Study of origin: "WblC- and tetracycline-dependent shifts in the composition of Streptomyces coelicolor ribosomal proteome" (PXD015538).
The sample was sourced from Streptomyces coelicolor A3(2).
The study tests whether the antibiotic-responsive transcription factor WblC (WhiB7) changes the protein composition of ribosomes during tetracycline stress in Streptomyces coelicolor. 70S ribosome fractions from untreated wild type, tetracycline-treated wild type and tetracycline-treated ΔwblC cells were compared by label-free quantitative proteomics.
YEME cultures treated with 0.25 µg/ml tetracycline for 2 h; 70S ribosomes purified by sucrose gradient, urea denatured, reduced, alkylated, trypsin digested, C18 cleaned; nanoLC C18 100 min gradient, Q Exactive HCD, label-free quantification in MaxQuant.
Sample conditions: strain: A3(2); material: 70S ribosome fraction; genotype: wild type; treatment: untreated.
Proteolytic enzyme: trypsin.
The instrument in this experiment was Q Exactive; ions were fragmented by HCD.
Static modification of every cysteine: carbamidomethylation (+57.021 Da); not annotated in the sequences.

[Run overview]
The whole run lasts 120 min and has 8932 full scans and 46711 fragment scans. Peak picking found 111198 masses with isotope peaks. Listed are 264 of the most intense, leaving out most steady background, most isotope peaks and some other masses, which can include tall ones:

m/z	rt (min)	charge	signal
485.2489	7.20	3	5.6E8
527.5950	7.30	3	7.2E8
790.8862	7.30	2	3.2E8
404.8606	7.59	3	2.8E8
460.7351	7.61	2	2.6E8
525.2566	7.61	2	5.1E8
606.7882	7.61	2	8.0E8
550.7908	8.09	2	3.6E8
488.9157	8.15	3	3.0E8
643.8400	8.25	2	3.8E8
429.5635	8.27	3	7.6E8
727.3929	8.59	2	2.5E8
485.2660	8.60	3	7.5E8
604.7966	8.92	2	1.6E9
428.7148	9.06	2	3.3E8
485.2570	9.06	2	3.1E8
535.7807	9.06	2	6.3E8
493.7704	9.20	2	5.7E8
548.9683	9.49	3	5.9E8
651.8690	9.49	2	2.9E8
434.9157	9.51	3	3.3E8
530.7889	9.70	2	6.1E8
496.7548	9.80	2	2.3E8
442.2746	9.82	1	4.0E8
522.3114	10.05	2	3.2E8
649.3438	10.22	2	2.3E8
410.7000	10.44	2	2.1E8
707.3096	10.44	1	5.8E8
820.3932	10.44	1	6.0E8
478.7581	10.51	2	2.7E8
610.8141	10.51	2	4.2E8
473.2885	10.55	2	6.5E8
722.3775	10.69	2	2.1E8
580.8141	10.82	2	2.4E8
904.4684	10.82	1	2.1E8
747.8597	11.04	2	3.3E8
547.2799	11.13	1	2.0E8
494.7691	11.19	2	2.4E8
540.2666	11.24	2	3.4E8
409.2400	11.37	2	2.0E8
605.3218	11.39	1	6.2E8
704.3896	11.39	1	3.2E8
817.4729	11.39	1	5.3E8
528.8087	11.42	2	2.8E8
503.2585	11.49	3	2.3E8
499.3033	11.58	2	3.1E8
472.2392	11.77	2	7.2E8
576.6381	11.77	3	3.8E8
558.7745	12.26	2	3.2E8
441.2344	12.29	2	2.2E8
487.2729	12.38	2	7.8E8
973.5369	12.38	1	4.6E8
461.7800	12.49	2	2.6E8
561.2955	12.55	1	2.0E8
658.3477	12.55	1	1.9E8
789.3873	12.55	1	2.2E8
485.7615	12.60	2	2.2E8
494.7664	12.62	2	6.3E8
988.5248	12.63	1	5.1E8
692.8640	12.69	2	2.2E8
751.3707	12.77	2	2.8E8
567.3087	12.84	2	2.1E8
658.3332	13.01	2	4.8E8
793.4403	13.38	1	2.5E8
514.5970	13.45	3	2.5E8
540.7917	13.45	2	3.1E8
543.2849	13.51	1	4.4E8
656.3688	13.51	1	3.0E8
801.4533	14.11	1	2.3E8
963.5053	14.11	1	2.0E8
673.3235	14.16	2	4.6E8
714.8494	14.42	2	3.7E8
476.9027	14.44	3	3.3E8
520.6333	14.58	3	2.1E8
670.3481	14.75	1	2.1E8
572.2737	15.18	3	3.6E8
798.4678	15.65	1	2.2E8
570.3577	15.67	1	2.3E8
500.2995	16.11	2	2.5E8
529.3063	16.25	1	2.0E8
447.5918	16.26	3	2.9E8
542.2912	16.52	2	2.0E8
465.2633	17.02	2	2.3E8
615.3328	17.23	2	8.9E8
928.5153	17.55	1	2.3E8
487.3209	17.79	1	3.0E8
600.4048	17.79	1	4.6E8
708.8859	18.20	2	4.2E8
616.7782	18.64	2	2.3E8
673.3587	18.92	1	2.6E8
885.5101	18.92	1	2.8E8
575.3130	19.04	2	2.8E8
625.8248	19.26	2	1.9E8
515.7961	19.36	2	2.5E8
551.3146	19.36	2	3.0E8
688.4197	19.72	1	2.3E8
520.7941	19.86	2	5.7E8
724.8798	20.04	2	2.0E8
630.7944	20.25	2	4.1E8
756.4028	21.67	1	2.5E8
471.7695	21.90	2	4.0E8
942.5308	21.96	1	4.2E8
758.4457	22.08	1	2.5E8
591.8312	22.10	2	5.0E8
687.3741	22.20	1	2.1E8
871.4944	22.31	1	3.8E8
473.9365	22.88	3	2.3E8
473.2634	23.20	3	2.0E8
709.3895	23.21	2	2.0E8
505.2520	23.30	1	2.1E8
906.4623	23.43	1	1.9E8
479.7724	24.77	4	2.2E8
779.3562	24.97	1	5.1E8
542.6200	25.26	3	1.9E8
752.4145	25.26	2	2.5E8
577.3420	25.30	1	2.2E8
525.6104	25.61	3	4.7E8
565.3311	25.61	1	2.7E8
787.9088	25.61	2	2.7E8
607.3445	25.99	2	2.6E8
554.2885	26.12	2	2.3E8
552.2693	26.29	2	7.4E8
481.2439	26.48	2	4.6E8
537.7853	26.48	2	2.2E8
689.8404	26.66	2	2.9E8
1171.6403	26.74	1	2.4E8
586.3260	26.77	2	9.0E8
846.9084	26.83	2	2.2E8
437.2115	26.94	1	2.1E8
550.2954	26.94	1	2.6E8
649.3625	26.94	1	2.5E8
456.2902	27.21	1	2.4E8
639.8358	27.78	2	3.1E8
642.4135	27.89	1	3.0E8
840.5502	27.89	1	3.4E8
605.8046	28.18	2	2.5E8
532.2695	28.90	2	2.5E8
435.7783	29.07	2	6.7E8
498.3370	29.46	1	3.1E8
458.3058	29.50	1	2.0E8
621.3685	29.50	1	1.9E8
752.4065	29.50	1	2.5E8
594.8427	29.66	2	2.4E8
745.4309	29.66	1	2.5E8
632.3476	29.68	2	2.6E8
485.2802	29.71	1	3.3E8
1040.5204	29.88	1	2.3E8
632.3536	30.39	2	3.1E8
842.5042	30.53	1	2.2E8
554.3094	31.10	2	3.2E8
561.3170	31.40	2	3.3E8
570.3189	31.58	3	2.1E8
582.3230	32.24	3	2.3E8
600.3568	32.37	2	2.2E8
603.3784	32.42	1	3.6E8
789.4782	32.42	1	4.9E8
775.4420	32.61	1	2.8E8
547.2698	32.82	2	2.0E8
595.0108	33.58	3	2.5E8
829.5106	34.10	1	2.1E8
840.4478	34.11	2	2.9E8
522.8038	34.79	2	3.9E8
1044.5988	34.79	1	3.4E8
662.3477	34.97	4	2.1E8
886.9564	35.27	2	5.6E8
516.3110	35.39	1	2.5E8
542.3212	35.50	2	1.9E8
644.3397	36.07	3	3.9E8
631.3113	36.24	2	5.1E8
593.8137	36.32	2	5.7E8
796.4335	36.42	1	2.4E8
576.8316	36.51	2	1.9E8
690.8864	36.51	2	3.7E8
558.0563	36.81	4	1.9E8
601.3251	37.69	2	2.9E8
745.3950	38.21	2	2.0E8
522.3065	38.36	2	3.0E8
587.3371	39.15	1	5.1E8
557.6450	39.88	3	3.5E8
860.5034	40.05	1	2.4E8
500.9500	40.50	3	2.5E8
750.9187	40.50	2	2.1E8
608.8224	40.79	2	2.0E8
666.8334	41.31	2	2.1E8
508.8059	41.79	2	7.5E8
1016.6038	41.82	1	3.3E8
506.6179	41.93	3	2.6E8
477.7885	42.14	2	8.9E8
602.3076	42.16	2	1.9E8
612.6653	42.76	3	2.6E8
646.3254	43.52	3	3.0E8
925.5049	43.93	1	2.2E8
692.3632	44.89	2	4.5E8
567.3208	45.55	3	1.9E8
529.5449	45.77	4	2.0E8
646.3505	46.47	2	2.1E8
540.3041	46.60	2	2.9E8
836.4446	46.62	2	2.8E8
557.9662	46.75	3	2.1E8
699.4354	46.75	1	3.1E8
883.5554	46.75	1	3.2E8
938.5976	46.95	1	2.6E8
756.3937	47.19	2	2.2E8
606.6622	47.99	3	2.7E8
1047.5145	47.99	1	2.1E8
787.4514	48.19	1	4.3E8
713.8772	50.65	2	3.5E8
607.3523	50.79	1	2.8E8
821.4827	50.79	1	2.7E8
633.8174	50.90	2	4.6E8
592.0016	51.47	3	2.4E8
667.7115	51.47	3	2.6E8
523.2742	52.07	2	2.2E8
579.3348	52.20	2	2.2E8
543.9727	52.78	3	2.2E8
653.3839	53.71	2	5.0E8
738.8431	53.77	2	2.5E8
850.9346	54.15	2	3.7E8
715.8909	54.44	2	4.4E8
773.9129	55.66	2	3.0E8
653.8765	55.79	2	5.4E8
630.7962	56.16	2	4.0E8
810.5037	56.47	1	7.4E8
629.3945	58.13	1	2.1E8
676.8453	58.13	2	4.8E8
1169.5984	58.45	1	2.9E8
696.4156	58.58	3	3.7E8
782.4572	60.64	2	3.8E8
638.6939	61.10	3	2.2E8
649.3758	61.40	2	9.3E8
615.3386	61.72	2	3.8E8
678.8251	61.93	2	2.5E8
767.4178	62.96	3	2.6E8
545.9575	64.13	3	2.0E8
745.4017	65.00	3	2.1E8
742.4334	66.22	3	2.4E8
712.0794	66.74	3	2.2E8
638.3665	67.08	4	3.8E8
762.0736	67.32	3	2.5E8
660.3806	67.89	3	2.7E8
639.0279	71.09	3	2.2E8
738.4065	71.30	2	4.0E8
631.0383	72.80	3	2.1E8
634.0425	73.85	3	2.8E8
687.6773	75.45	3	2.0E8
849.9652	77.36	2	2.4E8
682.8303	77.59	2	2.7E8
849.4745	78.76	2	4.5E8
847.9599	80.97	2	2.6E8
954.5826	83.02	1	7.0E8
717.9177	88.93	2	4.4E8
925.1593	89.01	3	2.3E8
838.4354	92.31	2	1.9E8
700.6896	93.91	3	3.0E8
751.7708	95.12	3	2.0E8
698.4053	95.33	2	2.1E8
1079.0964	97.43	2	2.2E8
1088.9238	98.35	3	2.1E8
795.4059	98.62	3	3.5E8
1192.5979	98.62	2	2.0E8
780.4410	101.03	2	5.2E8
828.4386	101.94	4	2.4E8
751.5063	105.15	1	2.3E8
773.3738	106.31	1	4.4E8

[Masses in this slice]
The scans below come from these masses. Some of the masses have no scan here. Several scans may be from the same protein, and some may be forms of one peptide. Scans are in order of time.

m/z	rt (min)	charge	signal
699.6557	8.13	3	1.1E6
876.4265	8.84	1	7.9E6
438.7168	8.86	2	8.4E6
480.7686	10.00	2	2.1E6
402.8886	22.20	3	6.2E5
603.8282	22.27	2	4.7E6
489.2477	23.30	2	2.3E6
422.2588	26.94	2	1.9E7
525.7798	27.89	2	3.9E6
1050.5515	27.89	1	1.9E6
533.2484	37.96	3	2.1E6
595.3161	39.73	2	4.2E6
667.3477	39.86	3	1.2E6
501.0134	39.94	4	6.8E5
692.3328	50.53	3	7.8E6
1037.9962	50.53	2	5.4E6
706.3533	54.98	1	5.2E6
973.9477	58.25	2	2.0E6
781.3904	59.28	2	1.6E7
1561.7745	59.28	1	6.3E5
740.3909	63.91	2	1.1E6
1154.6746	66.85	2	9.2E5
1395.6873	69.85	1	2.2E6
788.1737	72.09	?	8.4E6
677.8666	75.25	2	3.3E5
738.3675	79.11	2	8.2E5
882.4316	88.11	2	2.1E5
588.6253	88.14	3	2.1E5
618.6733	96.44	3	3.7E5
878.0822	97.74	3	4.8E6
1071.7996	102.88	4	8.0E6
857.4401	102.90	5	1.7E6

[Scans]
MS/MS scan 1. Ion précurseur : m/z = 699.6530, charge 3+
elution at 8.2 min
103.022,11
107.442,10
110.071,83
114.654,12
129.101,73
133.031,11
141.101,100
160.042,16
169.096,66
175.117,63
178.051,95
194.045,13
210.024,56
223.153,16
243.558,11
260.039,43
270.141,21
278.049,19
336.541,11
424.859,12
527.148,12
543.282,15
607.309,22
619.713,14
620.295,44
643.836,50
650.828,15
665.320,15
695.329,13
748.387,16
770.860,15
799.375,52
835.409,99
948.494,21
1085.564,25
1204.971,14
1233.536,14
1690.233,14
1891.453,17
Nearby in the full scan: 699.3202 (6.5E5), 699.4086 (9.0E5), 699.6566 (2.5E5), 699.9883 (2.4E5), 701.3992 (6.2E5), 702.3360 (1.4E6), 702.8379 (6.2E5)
Fragment ions:
110.071 → H immonium
141.101 → a2
169.096 → b2
175.117 → y1
270.141 → b3
543.282 → y9^2
607.309 → y11^2
620.295 → y5
748.387 → y6
770.860 → y14^2
799.375 → y15^2
835.409 → y7
948.494 → y8
1085.564 → y9
Sequence: PATNDGPDDGAHLSKSEQTR via the M+1 peak [tentative, 60%]; or PATN(+0.98)DGPDDGAHLSKSEQTR [tentative, 40%]
Either deamidation, or the instrument picked a heavier isotope.
From: TetR-family transcriptional regulator (SCO4850, Q9KZ96)

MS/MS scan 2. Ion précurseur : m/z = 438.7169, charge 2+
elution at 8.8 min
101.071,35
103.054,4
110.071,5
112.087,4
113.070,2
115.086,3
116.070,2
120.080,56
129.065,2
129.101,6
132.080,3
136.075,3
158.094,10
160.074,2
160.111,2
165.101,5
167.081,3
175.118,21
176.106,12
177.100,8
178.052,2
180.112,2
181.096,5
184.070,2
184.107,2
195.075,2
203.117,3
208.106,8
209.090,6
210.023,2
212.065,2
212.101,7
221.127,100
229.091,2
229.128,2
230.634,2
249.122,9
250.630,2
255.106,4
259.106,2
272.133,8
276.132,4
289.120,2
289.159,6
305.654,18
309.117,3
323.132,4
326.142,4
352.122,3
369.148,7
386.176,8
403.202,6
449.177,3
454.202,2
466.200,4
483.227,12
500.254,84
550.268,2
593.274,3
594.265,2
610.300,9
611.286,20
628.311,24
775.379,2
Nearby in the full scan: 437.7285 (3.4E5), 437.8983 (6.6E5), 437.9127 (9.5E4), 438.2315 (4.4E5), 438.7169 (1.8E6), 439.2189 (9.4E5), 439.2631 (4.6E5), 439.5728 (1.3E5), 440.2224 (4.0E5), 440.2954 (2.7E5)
Fragment ions:
101.071 → Q immonium
112.087 → R-NH3 immonium
120.080 → F immonium
158.094 → y1-NH3
175.118 → y1
184.107 → PN-CO internal
212.101 → PN internal
221.127 → a2
229.091 → NN internal
249.122 → b2
250.630 → y4^2
272.133 → y2-NH3
276.132 → FQ internal
289.159 → y2
326.142 → PNN internal
386.176 → y3-NH3
403.202 → y3
454.202 → QPNN internal
483.227 → y4-NH3
500.254 → y4
611.286 → y5-NH3
628.311 → y5
775.379 → y6
Sequence: TFQPNNR [firm, 99%]
From: Large ribosomal subunit protein bL34 (rpmH, P27901)

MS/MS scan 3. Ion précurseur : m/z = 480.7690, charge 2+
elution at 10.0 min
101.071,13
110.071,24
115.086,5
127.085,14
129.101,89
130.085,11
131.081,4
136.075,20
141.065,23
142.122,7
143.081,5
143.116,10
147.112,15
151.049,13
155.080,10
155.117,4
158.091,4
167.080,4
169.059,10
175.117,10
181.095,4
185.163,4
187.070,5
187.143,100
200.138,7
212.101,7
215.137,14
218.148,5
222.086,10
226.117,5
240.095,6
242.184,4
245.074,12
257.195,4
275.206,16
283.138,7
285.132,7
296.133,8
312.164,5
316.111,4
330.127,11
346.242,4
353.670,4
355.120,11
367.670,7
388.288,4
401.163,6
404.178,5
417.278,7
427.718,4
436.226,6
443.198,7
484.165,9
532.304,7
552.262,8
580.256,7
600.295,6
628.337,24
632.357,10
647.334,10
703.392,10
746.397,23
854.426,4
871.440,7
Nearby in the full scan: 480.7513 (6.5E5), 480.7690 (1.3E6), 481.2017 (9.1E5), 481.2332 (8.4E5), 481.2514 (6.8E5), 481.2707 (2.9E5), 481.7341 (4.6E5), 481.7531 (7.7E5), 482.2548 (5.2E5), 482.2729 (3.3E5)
Fragment ions:
129.101 → y1-H2O
130.085 → y1-NH3
147.112 → y1
187.143 → a2
200.138 → y2-H2O
215.137 → b2
218.148 → y2
330.127 → VDD internal
346.242 → y3
401.163 → VDDA internal
417.278 → y4
532.304 → y5
647.334 → y6
746.397 → y7
Sequence: TIVDDAKAK [firm, 99%]
From: Membrane protein (SCO2900, Q9KZQ3)

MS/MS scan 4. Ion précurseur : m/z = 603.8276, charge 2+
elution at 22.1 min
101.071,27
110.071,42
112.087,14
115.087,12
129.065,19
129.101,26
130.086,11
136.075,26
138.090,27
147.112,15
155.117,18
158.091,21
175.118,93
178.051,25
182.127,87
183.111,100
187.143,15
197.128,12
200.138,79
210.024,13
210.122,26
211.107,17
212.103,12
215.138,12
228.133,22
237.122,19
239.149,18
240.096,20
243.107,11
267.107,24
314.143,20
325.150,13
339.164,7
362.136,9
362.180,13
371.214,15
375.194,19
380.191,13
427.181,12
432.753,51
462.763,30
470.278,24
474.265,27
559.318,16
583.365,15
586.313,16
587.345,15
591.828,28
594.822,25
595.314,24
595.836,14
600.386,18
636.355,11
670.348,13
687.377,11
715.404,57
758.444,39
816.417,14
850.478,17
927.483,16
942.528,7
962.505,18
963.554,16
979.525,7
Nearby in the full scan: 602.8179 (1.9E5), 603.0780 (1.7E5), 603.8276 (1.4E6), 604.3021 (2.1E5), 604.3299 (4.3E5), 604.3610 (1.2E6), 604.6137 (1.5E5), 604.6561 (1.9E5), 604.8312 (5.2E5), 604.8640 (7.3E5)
Fragment ions:
101.071 → a1
112.087 → R-NH3 immonium
136.075 → Y immonium
158.091 → y1-NH3
175.118 → y1
200.138 → a2
210.122 → b2-H2O
211.107 → b2-NH3
228.133 → b2
325.150 → b3-H2O
371.214 → y3-NH3
427.181 → b4-NH3
432.753 → y7^2
470.278 → y4-NH3
583.365 → y5-NH3
594.822 → precursor-H2O^2
595.314 → precursor-NH3^2
600.386 → y5
962.505 → y8-NH3
979.525 → y8
Sequence: QVDTYIVGRR [good, 90%]
From: ATP synthase gamma chain (atpG, Q9K4D4)

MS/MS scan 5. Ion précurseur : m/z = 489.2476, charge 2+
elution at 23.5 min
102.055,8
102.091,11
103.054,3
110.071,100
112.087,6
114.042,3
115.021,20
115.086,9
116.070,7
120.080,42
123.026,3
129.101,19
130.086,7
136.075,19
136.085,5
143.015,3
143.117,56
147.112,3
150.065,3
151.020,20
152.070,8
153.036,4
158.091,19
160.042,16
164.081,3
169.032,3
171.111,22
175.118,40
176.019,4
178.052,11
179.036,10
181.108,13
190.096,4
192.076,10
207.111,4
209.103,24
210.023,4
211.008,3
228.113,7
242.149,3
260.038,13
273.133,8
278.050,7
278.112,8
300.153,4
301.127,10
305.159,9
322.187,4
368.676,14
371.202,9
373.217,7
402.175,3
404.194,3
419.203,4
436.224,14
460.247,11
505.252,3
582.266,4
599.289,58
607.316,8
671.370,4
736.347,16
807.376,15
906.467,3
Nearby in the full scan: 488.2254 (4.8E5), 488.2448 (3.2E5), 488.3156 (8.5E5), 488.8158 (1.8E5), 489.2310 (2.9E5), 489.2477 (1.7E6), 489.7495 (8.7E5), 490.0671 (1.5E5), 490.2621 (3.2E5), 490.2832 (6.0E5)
Fragment ions:
110.071 → H immonium
112.087 → R-NH3 immonium
120.080 → F immonium
136.075 → Y immonium
143.117 → a2
158.091 → y1-NH3
171.111 → b2
175.118 → y1
181.108 → AH-CO internal
209.103 → AH internal
242.149 → b3
273.133 → HY-CO internal
278.112 → YN internal
300.153 → y4^2
301.127 → HY internal
305.159 → y2-NH3
322.187 → y2
368.676 → y5^2
404.194 → y6^2
419.203 → y3-NH3
436.224 → y3
582.266 → y4-NH3
599.289 → y4
736.347 → y5
807.376 → y6
Sequence: GLAHYNFR [firm, 99%]
From: ATP synthase gamma chain (atpG, Q9K4D4)

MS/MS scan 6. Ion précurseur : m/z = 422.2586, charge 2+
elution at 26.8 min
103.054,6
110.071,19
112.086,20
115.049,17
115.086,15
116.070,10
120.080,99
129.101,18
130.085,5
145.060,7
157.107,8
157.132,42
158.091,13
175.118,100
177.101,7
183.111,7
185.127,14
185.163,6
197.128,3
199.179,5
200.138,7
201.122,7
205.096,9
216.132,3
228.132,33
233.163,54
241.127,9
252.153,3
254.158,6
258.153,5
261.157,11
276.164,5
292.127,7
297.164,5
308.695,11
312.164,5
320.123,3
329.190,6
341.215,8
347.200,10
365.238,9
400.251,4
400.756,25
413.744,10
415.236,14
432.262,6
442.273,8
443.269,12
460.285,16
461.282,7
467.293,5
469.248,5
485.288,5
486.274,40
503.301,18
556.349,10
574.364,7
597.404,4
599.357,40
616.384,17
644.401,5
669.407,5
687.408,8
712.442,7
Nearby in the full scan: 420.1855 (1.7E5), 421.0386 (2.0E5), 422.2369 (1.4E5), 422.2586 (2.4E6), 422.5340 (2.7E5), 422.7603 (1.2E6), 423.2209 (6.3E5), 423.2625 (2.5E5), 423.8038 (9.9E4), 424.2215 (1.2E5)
Fragment ions:
112.086 → R-NH3 immonium
115.049 → b1
157.107 → y1-H2O
158.091 → y1-NH3
175.118 → y1
200.138 → a2
228.132 → b2
252.153 → y4^2
308.695 → y5^2
329.190 → ATR internal
341.215 → b3
365.238 → y6^2
413.744 → precursor-NH3^2
415.236 → y3-NH3
432.262 → y3
442.273 → LATR internal
485.288 → y4-H2O
486.274 → y4-NH3
503.301 → y4
599.357 → y5-NH3
616.384 → y5
669.407 → b6
712.442 → y6-NH3
Sequence: (+43.01)-AILATRR [good, 90%]
From: Large ribosomal subunit protein bL34 (rpmH, P27901)

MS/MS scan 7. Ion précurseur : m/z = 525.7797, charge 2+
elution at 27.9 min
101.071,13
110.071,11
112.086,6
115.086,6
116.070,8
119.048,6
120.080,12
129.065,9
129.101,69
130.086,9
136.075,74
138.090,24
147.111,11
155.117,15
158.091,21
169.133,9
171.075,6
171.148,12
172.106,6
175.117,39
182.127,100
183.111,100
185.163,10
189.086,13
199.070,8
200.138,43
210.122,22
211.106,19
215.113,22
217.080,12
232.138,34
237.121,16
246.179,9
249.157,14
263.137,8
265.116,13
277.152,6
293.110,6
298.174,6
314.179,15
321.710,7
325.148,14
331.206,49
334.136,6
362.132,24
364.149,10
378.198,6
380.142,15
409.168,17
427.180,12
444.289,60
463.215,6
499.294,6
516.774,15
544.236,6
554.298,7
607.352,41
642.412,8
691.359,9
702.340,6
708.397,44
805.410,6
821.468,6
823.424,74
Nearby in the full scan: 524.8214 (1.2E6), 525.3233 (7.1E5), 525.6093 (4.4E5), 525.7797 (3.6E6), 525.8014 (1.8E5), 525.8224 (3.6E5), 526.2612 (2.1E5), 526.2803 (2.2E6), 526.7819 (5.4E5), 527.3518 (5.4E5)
Compared with scan 4, this peptide measures about 156.10 Da lighter. Shared peaks include that scan's y1. Shifted by that mass: scan 4's y5 to 444.289 (y4 here), y8 to 823.424 (y7 here).
Fragment ions:
101.071 → a1
112.086 → R-NH3 immonium
136.075 → Y immonium
158.091 → y1-NH3
175.117 → y1
189.086 → DT-CO internal
199.070 → DT-H2O internal
200.138 → a2
210.122 → b2-H2O
211.106 → b2-NH3
215.113 → y2-NH3
217.080 → DT internal
232.138 → y2
237.121 → TY-CO internal
249.157 → YI-CO internal
265.116 → TY internal
277.152 → YI internal
314.179 → y3-NH3
325.148 → b3-H2O
331.206 → y3
362.132 → DTY-H2O internal
378.198 → TYI internal
380.142 → DTY internal
427.180 → b4-NH3
444.289 → y4
516.774 → precursor-H2O^2
607.352 → y5
702.340 → b6-H2O
708.397 → y6
805.410 → y7-H2O
823.424 → y7
Sequence: QVDTYIVGR [firm, 99%]
From: ATP synthase gamma chain (atpG, Q9K4D4)

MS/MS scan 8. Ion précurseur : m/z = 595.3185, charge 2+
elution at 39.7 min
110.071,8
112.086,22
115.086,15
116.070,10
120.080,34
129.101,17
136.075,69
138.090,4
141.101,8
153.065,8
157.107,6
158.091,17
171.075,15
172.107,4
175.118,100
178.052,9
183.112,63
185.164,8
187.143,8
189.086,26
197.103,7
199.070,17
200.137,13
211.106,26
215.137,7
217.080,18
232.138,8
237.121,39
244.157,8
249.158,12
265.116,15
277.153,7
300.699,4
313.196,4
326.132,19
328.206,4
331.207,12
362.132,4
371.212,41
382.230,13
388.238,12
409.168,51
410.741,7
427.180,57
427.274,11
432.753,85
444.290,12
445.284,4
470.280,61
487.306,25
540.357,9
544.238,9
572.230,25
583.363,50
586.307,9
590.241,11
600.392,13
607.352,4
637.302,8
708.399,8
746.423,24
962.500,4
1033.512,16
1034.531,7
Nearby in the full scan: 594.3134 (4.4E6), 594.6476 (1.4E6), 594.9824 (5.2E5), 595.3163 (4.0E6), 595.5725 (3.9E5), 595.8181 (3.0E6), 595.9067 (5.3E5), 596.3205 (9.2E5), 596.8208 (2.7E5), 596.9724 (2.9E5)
Against scan 4, this peptide measures about 17.02 Da lighter. Shared peaks include that scan's y1, y5 and y7^2.
Fragment ions:
112.086 → R-NH3 immonium
136.075 → Y immonium
157.107 → y1-H2O
158.091 → y1-NH3
175.118 → y1
183.112 → a2
189.086 → DT-CO internal
199.070 → DT-H2O internal
211.106 → b2
217.080 → DT internal
237.121 → TY-CO internal
249.158 → YI-CO internal
265.116 → TY internal
277.153 → YI internal
300.699 → y5^2
313.196 → VGR internal
326.132 → b3
371.212 → y3-NH3
382.230 → y6^2
388.238 → y3
409.168 → b4-H2O
427.180 → b4
432.753 → y7^2
470.280 → y4-NH3
487.306 → y4
572.230 → b5-H2O
583.363 → y5-NH3
586.307 → precursor-H2O^2
590.241 → b5
600.392 → y5
746.423 → y6-NH3
962.500 → y8-NH3
Sequence: (-17.03)-QVDTYIVGRR [firm, 99%]
From: ATP synthase gamma chain (atpG, Q9K4D4)

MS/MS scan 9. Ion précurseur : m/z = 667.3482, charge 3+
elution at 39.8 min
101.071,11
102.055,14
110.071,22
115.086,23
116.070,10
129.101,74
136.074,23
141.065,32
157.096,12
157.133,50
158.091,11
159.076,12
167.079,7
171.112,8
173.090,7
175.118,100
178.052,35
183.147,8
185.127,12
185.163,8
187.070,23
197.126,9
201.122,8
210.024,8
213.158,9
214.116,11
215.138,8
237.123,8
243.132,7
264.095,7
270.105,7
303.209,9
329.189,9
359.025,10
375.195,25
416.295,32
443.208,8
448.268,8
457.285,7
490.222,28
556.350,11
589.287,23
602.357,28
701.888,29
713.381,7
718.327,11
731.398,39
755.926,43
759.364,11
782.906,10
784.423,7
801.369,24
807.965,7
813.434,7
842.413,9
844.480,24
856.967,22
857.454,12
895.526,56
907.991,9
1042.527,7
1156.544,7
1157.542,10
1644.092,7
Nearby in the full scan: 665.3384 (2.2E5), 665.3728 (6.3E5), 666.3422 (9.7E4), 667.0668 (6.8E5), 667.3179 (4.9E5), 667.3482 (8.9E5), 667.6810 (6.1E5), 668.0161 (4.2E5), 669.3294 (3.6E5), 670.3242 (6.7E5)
Fragment ions:
101.071 → Q immonium
102.055 → E immonium
158.091 → y1-NH3
159.076 → a2
175.118 → y1
187.070 → b2
270.105 → b3-H2O
303.209 → y2
416.295 → y3
602.357 → y5
713.381 → y6-H2O
731.398 → y6
755.926 → y13^2
759.364 → b7
813.434 → y14^2
844.480 → y7
856.967 → y15^2
1156.544 → b11
1157.542 → b11 isotope
Sequence: ADTSDIRTPAQIEADIKR [firm, 99%]
From: Membrane protein (SCO2900, Q9KZQ3)
Apparently also in the isolation window: AIEEIGKYHPTYNPSVM(+15.99)EVDAER (4+), giving b2 185.127, y3 375.195, b4 443.208, y4 490.222, y5 589.287, y6 718.327

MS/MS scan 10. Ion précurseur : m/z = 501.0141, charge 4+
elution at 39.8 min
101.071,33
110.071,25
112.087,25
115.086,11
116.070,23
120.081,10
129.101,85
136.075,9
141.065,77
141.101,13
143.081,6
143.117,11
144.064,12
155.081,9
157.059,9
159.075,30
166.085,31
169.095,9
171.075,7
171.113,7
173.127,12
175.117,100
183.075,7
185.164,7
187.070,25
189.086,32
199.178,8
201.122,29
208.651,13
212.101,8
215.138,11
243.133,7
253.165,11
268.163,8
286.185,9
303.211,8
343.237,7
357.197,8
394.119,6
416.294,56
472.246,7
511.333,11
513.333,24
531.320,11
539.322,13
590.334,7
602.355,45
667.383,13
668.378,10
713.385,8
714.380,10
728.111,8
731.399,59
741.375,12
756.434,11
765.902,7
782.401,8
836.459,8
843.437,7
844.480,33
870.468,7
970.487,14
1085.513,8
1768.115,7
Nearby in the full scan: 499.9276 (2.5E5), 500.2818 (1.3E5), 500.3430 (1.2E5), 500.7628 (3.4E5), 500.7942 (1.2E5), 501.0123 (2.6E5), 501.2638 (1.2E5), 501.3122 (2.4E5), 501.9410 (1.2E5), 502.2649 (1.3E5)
Fragment ions:
101.071 → Q immonium
112.087 → R-NH3 immonium
159.075 → a2
175.117 → y1
187.070 → b2
208.651 → y3^2
286.185 → y2-NH3
303.211 → y2
357.197 → y6-H2O^2
416.294 → y3
472.246 → SDIR internal
531.320 → y4
602.355 → y5
713.385 → y6-H2O
731.399 → y6
844.480 → y7
Sequence: ADTSDIRTPAQIEADIKR via the M+1 peak [good, 90%]
From: Membrane protein (SCO2900, Q9KZQ3)

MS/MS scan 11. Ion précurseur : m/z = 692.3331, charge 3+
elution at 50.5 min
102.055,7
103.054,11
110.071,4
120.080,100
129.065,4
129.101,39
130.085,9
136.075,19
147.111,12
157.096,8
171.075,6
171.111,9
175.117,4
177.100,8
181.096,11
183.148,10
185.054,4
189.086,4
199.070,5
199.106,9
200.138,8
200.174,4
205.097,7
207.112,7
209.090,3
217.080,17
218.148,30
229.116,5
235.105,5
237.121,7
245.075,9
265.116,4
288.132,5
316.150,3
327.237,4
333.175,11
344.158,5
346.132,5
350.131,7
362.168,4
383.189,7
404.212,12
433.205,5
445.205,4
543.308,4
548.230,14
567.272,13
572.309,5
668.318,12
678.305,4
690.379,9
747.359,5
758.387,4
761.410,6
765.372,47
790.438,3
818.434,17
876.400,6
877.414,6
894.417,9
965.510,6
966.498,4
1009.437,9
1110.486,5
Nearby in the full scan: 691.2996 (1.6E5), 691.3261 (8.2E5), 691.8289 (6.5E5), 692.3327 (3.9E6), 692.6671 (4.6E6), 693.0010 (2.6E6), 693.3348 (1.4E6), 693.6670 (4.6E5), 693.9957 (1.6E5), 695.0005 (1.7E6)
Fragment ions:
102.055 → E immonium
120.080 → F immonium
129.065 → AG internal
129.101 → y1-H2O
130.085 → y1-NH3
136.075 → Y immonium
147.111 → y1
171.111 → PT-CO internal
177.100 → GF-CO internal
181.096 → PT-H2O internal
189.086 → ES-CO internal
199.070 → ES-H2O internal
199.106 → PT internal
200.138 → y2-H2O
200.174 → a2
205.097 → GF internal
207.112 → SF-CO internal
217.080 → ES internal
218.148 → y2
229.116 → VE internal
235.105 → SF internal
237.121 → TY-CO internal
245.075 → DE internal
265.116 → TY internal
316.150 → y3-NH3
327.237 → b3
333.175 → y3
344.158 → PTY-H2O internal
350.131 → YAD internal
362.168 → PTY internal
383.189 → y7^2
404.212 → y4
433.205 → PTYA internal
543.308 → b5
548.230 → PTYAD internal
567.272 → y5
668.318 → y6
690.379 → b6
747.359 → y7-H2O
761.410 → b7
765.372 → y7
790.438 → a8
818.434 → b8
876.400 → y8-H2O
894.417 → y8
965.510 → b9
1009.437 → y9
1110.486 → y10
Sequence: KVVESFAGFTDEPTYADAK [firm, 99%]
From: ATP synthase gamma chain (atpG, Q9K4D4)

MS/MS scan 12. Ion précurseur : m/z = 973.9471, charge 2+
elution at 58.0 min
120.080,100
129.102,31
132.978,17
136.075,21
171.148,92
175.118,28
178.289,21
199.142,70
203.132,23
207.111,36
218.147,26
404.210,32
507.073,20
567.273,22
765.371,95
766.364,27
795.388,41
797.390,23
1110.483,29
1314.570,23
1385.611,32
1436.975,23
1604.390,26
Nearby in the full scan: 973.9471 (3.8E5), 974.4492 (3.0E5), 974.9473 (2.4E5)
Against scan 11, this peptide measures about 128.10 Da lighter. The peaks in common include that scan's y2, y4, y5, y7 and y10. Shifted by that mass: that scan's b3 to 199.142 (b2 here).
Fragment ions:
120.080 → F immonium
129.102 → y1-H2O
136.075 → Y immonium
171.148 → a2
199.142 → b2
218.147 → y2
404.210 → y4
567.273 → y5
765.371 → y7
1110.483 → y10
1314.570 → y12
1385.611 → y13
Sequence: VVESFAGFTDEPTYADAK [good, 90%]
From: ATP synthase gamma chain (atpG, Q9K4D4)

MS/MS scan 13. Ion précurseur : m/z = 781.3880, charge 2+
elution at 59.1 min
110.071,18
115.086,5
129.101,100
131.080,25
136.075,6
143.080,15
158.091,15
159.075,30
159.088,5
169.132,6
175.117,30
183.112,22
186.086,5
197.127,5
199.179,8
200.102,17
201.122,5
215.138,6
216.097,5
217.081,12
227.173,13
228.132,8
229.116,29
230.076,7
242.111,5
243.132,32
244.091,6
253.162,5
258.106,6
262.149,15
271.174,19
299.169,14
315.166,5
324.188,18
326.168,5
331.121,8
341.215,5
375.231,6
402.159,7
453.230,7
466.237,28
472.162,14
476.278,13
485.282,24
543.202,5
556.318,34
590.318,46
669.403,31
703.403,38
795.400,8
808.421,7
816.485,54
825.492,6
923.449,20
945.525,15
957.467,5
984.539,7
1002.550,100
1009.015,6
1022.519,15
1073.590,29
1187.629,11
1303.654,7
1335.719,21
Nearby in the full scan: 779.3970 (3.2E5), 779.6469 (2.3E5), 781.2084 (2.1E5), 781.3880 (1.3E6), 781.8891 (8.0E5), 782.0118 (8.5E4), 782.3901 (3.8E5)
Fragment ions:
131.080 → a2
158.091 → y1-NH3
159.075 → b2
175.117 → y1
183.112 → LS-H2O internal
186.086 → NA internal
197.127 → TL-H2O internal
199.179 → LI-CO internal
201.122 → LS internal
215.138 → TL internal
216.097 → NT internal
217.081 → TD internal
227.173 → LI internal
228.132 → IN internal
230.076 → DN internal
242.111 → b3-H2O
243.132 → EL internal
258.106 → AGE internal
262.149 → y2
331.121 → TDN internal
341.215 → LIN internal
375.231 → y3
402.159 → ATDN internal
472.162 → b5-NH3
476.278 → y4
543.202 → b6-NH3
590.318 → y5
703.403 → y6
816.485 → y7
945.525 → y8
984.539 → y9-H2O
1002.550 → y9
1073.590 → y10
1187.629 → y11
Sequence: SATDNAGELINTLSR [firm, 99%]
From: ATP synthase gamma chain (atpG, Q9K4D4)

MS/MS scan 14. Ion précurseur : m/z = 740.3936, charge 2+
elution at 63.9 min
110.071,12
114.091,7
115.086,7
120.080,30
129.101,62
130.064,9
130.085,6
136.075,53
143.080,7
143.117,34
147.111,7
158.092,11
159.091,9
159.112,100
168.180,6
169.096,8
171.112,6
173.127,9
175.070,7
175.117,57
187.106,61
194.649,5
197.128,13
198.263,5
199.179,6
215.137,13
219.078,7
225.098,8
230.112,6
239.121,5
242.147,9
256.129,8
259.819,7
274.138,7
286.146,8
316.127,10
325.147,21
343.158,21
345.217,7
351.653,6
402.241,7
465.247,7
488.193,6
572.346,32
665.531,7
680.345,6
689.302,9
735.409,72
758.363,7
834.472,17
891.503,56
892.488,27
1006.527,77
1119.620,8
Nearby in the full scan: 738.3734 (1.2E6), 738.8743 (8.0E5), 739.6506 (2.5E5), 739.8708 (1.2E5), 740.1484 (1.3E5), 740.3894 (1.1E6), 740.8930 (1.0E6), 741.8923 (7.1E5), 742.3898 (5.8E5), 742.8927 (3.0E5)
Fragment ions:
136.075 → Y immonium
143.117 → GL-CO internal
158.092 → y1-NH3
159.112 → a2
169.096 → b2-H2O
171.112 → GL internal
175.070 → SS internal
175.117 → y1
187.106 → b2
256.129 → b3-H2O
274.138 → b3
286.146 → y3-NH3
343.158 → b4-H2O
402.241 → y4
572.346 → y6
735.409 → y7
834.472 → y8
891.503 → y9
1006.527 → y10
1119.620 → y11
Sequence: SVSSIDGVYGLVGAR [good, 90%]
From: Alanine racemase N-terminal domain-containing protein (SCO3903, Q9X8T9)

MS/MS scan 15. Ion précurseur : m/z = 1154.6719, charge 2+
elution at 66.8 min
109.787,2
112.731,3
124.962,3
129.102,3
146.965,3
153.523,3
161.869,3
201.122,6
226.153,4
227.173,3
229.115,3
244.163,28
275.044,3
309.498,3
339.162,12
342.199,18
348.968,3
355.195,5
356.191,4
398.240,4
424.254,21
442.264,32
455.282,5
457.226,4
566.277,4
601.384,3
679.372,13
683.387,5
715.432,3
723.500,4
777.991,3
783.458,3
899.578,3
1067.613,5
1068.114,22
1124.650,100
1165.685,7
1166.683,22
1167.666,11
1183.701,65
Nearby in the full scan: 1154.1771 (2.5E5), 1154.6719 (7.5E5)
Fragment ions:
129.102 → y1-H2O
226.153 → y2-H2O
244.163 → y2
715.432 → y7
783.458 → y15-NH3^2
1124.650 → y12-H2O
1166.683 → b11
Sequence: (+42.01)-SIAGKLGGRQRGLSGLSLGITPK [speculative, 25%]; or SIAGK(+42.01)LGGRQRGLSGLSLGITPK [speculative, 15%]; or other [tentative, 60%]
The doubt is over which residue is modified.
From: Iron-sulfur cluster carrier protein (SCO5152, Q9FBK6), if the peptide is right

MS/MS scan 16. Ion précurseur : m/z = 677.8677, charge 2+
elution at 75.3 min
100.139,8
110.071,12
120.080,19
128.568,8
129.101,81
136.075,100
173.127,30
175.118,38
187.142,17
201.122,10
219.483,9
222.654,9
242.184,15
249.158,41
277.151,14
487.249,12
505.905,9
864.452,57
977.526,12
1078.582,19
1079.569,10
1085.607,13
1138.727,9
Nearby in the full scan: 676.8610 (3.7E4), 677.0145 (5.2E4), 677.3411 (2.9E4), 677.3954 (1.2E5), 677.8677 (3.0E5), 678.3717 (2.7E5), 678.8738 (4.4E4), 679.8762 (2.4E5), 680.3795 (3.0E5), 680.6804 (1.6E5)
Fragment ions:
120.080 → F immonium
136.075 → Y immonium
173.127 → TV-CO internal
175.118 → y1
201.122 → TV internal
249.158 → a2
277.151 → b2
864.452 → y8
977.526 → y9
1078.582 → y10
Sequence: LYTLADTVGFVR [good, 90%]
From: GTPase HflX (hflX, O69972)

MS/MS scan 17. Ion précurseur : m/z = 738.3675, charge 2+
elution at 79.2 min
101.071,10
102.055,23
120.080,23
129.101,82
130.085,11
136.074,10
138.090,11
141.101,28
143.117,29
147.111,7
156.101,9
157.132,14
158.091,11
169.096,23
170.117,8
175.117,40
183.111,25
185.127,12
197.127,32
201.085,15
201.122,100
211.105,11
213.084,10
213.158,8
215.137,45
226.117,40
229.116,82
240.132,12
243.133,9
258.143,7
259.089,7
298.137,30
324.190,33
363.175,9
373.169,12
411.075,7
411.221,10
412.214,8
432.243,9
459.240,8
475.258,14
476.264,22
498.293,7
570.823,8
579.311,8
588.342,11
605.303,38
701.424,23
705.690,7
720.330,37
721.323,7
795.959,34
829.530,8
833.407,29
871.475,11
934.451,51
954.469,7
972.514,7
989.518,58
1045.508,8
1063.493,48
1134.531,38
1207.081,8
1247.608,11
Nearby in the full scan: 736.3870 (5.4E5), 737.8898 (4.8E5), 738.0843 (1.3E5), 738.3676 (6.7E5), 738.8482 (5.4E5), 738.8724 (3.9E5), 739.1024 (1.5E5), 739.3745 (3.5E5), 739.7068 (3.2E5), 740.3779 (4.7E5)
Fragment ions:
102.055 → a1
157.132 → LA-CO internal
158.091 → y1-NH3
175.117 → y1
185.127 → LA internal
197.127 → TL-H2O internal
201.085 → AE internal
201.122 → a2
211.105 → b2-H2O
213.158 → VL internal
215.137 → TL internal
229.116 → b2
324.190 → b3-H2O
363.175 → y3
459.240 → y4-NH3
476.264 → y4
605.303 → y5
720.330 → y6
833.407 → y7
934.451 → y8
1045.508 → y9-H2O
1063.493 → y9
1134.531 → y10
1247.608 → y11
Sequence: EVLAETLDELGMR [firm, 99%]
From: Membrane protein (SCO2900, Q9KZQ3)

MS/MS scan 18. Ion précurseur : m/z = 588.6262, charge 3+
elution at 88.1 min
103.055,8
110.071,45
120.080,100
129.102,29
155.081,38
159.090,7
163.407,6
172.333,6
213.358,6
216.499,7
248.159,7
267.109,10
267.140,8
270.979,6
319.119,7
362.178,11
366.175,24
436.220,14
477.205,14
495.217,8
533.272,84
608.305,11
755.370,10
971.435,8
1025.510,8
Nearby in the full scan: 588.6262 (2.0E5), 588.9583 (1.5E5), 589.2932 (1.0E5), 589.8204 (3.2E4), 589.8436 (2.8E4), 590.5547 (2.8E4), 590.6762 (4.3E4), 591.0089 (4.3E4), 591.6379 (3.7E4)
Fragment ions:
110.071 → H immonium
120.080 → F immonium
129.102 → y1-H2O
155.081 → PG internal
248.159 → y2
267.109 → HE internal
267.140 → y5^2
366.175 → b3
436.220 → y4
477.205 → b4-H2O
495.217 → b4
533.272 → y5
608.305 → b5
755.370 → b6
971.435 → b8
Sequence: EVHELFTDFLPGMTK [firm, 99%]
From: TetR-family transcriptional regulator (SCO4850, Q9KZ96)

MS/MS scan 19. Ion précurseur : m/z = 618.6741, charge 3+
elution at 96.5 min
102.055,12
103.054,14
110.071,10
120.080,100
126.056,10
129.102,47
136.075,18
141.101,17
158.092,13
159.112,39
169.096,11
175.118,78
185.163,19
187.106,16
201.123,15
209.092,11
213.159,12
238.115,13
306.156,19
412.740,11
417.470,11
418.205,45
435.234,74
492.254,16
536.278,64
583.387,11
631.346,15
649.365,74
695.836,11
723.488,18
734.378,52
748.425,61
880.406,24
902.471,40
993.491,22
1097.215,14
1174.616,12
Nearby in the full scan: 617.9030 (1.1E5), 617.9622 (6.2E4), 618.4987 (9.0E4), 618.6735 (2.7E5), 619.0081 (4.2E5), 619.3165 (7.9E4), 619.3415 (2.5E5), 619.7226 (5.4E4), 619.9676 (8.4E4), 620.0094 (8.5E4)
Fragment ions:
120.080 → F immonium
136.075 → Y immonium
158.092 → y1-NH3
175.118 → y1
185.163 → LV-CO internal
213.159 → LV internal
418.205 → y3-NH3
435.234 → y3
536.278 → y4
631.346 → y5-H2O
649.365 → y5
748.425 → y6
880.406 → b8
993.491 → b9
Sequence: IKDFFGGDLLVLTPYR [good, 90%]
From: Alanine racemase N-terminal domain-containing protein (SCO3903, Q9X8T9)

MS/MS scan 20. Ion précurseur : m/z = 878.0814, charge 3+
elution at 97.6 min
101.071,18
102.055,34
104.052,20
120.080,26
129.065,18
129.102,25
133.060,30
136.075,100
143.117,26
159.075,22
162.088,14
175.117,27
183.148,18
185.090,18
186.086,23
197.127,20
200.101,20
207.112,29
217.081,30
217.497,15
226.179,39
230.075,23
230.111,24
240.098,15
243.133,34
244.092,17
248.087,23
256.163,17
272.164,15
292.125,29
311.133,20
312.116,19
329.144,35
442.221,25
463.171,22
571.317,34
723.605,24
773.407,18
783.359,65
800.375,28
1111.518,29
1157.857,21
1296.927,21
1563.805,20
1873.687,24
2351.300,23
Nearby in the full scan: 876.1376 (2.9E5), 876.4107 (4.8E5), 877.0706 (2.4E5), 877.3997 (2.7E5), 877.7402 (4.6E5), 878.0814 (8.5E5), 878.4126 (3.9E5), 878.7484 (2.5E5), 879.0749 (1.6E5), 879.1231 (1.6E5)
Fragment ions:
101.071 → a1
102.055 → E immonium
133.060 → y1
186.086 → GGA internal
200.101 → b2
230.075 → y2-H2O
230.111 → ASA internal
248.087 → y2
256.163 → ALA internal
311.133 → b3-H2O
312.116 → b3-NH3
329.144 → b3
442.221 → b4
463.171 → y5
783.359 → b7-NH3
800.375 → b7
1111.518 → b10-H2O
Sequence: QAEITQEISEIVGGASALADANAGSDN via the M+1 peak [good, 90%]
From: ATP synthase gamma chain (atpG, Q9K4D4)

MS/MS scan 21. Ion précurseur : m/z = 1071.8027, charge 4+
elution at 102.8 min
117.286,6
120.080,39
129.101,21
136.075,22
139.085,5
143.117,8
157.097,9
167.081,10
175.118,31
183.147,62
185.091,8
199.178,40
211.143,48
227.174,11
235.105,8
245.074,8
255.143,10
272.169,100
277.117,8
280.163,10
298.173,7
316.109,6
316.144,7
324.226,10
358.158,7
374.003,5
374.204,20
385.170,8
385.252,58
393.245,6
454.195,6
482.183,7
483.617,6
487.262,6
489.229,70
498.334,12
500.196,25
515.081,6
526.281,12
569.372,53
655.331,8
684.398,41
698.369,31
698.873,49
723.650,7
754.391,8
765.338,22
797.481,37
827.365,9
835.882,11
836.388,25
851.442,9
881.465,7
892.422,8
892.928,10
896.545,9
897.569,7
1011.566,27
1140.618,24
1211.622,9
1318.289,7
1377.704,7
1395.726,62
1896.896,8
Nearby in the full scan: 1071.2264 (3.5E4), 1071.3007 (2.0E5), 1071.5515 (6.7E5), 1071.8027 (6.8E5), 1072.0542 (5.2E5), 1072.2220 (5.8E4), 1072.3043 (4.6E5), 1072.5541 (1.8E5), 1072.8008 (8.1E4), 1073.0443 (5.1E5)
Fragment ions:
120.080 → F immonium
136.075 → Y immonium
157.097 → PS-CO internal
167.081 → PS-H2O internal
175.118 → y1
183.147 → LP-CO internal
185.091 → PS internal
199.178 → a2
211.143 → LP internal
227.174 → b2
245.074 → DE internal
255.143 → y2-NH3
272.169 → y2
277.117 → FE internal
280.163 → PLS-H2O internal
298.173 → PLS internal
316.109 → AED internal
324.226 → b3
358.158 → LDE internal
374.204 → PLY internal
385.170 → EPSA internal
385.252 → y3
489.229 → PLYD internal
498.334 → y4
500.196 → PSAED internal
526.281 → PLSLD internal
569.372 → y5
684.398 → y6
698.369 → y13^2
698.873 → y13^2 isotope
754.391 → y14-NH3^2
765.338 → PLYDFE internal
797.481 → y7
896.545 → y8
1011.566 → y9
1140.618 → y10
1377.704 → y13-H2O
1395.726 → y13
1896.896 → b18
Sequence: LLPLSLDEVAEESGAKDEILPLYDFEPSAEDVLDALLPR via the M+2 peak [good, 90%]
From: ATP synthase gamma chain (atpG, Q9K4D4)

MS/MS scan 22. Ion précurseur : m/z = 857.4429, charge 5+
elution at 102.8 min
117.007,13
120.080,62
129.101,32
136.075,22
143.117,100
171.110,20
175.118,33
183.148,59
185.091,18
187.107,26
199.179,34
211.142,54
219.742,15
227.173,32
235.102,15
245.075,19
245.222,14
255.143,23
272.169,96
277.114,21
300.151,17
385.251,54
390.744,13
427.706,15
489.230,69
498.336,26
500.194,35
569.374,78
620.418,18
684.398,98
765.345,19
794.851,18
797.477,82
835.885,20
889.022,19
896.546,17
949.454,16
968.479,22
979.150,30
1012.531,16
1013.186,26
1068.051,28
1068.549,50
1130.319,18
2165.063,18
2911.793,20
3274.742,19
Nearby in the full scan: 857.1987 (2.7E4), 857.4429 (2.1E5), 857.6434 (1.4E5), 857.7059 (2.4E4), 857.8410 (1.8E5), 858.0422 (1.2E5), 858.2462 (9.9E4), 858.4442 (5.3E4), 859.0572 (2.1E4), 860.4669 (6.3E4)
Fragment ions:
120.080 → F immonium
136.075 → Y immonium
143.117 → VA-CO internal
171.110 → VA internal
175.118 → y1
183.148 → LP-CO internal
185.091 → PS internal
199.179 → a2
211.142 → LP internal
227.173 → b2
245.075 → DE internal
255.143 → y2-NH3
272.169 → y2
277.114 → FE internal
300.151 → EVA internal
385.251 → y3
489.230 → PLYD internal
498.336 → y4
500.194 → PSAED internal
569.374 → y5
684.398 → y6
797.477 → y7
896.546 → y8
Sequence: LLPLSLDEVAEESGAKDEILPLYDFEPSAEDVLDALLPR via the M+1 peak [tentative, 60%]; or other [tentative, 40%]
From: ATP synthase gamma chain (atpG, Q9K4D4), if the peptide is right

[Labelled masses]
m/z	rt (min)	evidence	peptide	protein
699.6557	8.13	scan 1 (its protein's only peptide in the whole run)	PATNDGPDDGAHLSKSEQTR via the M+1 peak (uncertain)	TetR-family transcriptional regulator (Q9KZ96) (rests on one peptide)
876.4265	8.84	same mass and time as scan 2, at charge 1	TFQPNNR	rpmH
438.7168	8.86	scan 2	TFQPNNR	rpmH
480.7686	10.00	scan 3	TIVDDAKAK	Membrane protein (Q9KZQ3)
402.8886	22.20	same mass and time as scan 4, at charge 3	QVDTYIVGRR	atpG
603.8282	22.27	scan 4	QVDTYIVGRR	atpG
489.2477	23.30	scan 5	GLAHYNFR	atpG
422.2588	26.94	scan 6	(+43.01)-AILATRR	rpmH
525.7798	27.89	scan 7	QVDTYIVGR	atpG
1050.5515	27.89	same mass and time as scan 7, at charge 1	QVDTYIVGR	atpG
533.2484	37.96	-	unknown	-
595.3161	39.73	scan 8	(-17.03)-QVDTYIVGRR	atpG
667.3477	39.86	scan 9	ADTSDIRTPAQIEADIKR	Membrane protein (Q9KZQ3)
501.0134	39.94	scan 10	ADTSDIRTPAQIEADIKR via the M+1 peak	Membrane protein (Q9KZQ3)
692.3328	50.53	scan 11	KVVESFAGFTDEPTYADAK	atpG
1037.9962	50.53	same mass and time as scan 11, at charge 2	KVVESFAGFTDEPTYADAK	atpG
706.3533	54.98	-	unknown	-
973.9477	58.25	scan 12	VVESFAGFTDEPTYADAK	atpG
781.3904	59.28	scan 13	SATDNAGELINTLSR	atpG
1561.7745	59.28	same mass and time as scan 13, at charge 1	SATDNAGELINTLSR	atpG
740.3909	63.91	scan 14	SVSSIDGVYGLVGAR	Alanine racemase N-terminal domain-containing protein (Q9X8T9)
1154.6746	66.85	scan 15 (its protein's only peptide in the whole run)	(+42.01)-SIAGKLGGRQRGLSGLSLGITPK (only a guess)	Iron-sulfur cluster carrier protein (Q9FBK6), if the peptide is right (rests on one peptide)
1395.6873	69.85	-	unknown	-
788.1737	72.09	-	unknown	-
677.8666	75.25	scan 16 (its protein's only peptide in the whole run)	LYTLADTVGFVR	hflX (rests on one peptide)
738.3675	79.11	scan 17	EVLAETLDELGMR	Membrane protein (Q9KZQ3)
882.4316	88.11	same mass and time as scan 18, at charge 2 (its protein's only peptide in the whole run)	EVHELFTDFLPGMTK	TetR-family transcriptional regulator (Q9KZ96) (rests on one peptide)
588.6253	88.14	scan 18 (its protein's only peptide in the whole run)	EVHELFTDFLPGMTK	TetR-family transcriptional regulator (Q9KZ96) (rests on one peptide)
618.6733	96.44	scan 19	IKDFFGGDLLVLTPYR	Alanine racemase N-terminal domain-containing protein (Q9X8T9)
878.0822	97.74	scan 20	QAEITQEISEIVGGASALADANAGSDN via the M+1 peak	atpG
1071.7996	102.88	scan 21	LLPLSLDEVAEESGAKDEILPLYDFEPSAEDVLDALLPR via the M+2 peak	atpG
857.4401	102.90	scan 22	LLPLSLDEVAEESGAKDEILPLYDFEPSAEDVLDALLPR via the M+1 peak (uncertain)	atpG, if the peptide is right

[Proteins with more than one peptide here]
- Scans 1 and 18: 2 peptides of TetR-family transcriptional regulator (SCO4850, Q9KZ96). These scans cover residues 2-21 and 220-234 of its 251 residues.
- Scans 2 and 6: 2 peptides of Large ribosomal subunit protein bL34 (rpmH, P27901). These scans cover residues 5-11 and 30-36 of its 45 residues.
- Scans 3, 9, 10 and 17: 3 peptides of Membrane protein (SCO2900, Q9KZQ3). These scans cover residues 2-19, 22-34 and 39-47 of its 110 residues.
- Scans 4, 5, 7, 8, 11, 12, 13, 20 and 21: 8 peptides of ATP synthase gamma chain (atpG, Q9K4D4). These scans cover residues 113-130, 133-151, 193-231, 258-272 and 279-305 of its 305 residues. Scan 22 may belong here too.
- Scans 14 and 19: 2 peptides of Alanine racemase N-terminal domain-containing protein (SCO3903, Q9X8T9). These scans cover residues 65-80 and 95-109 of its 343 residues.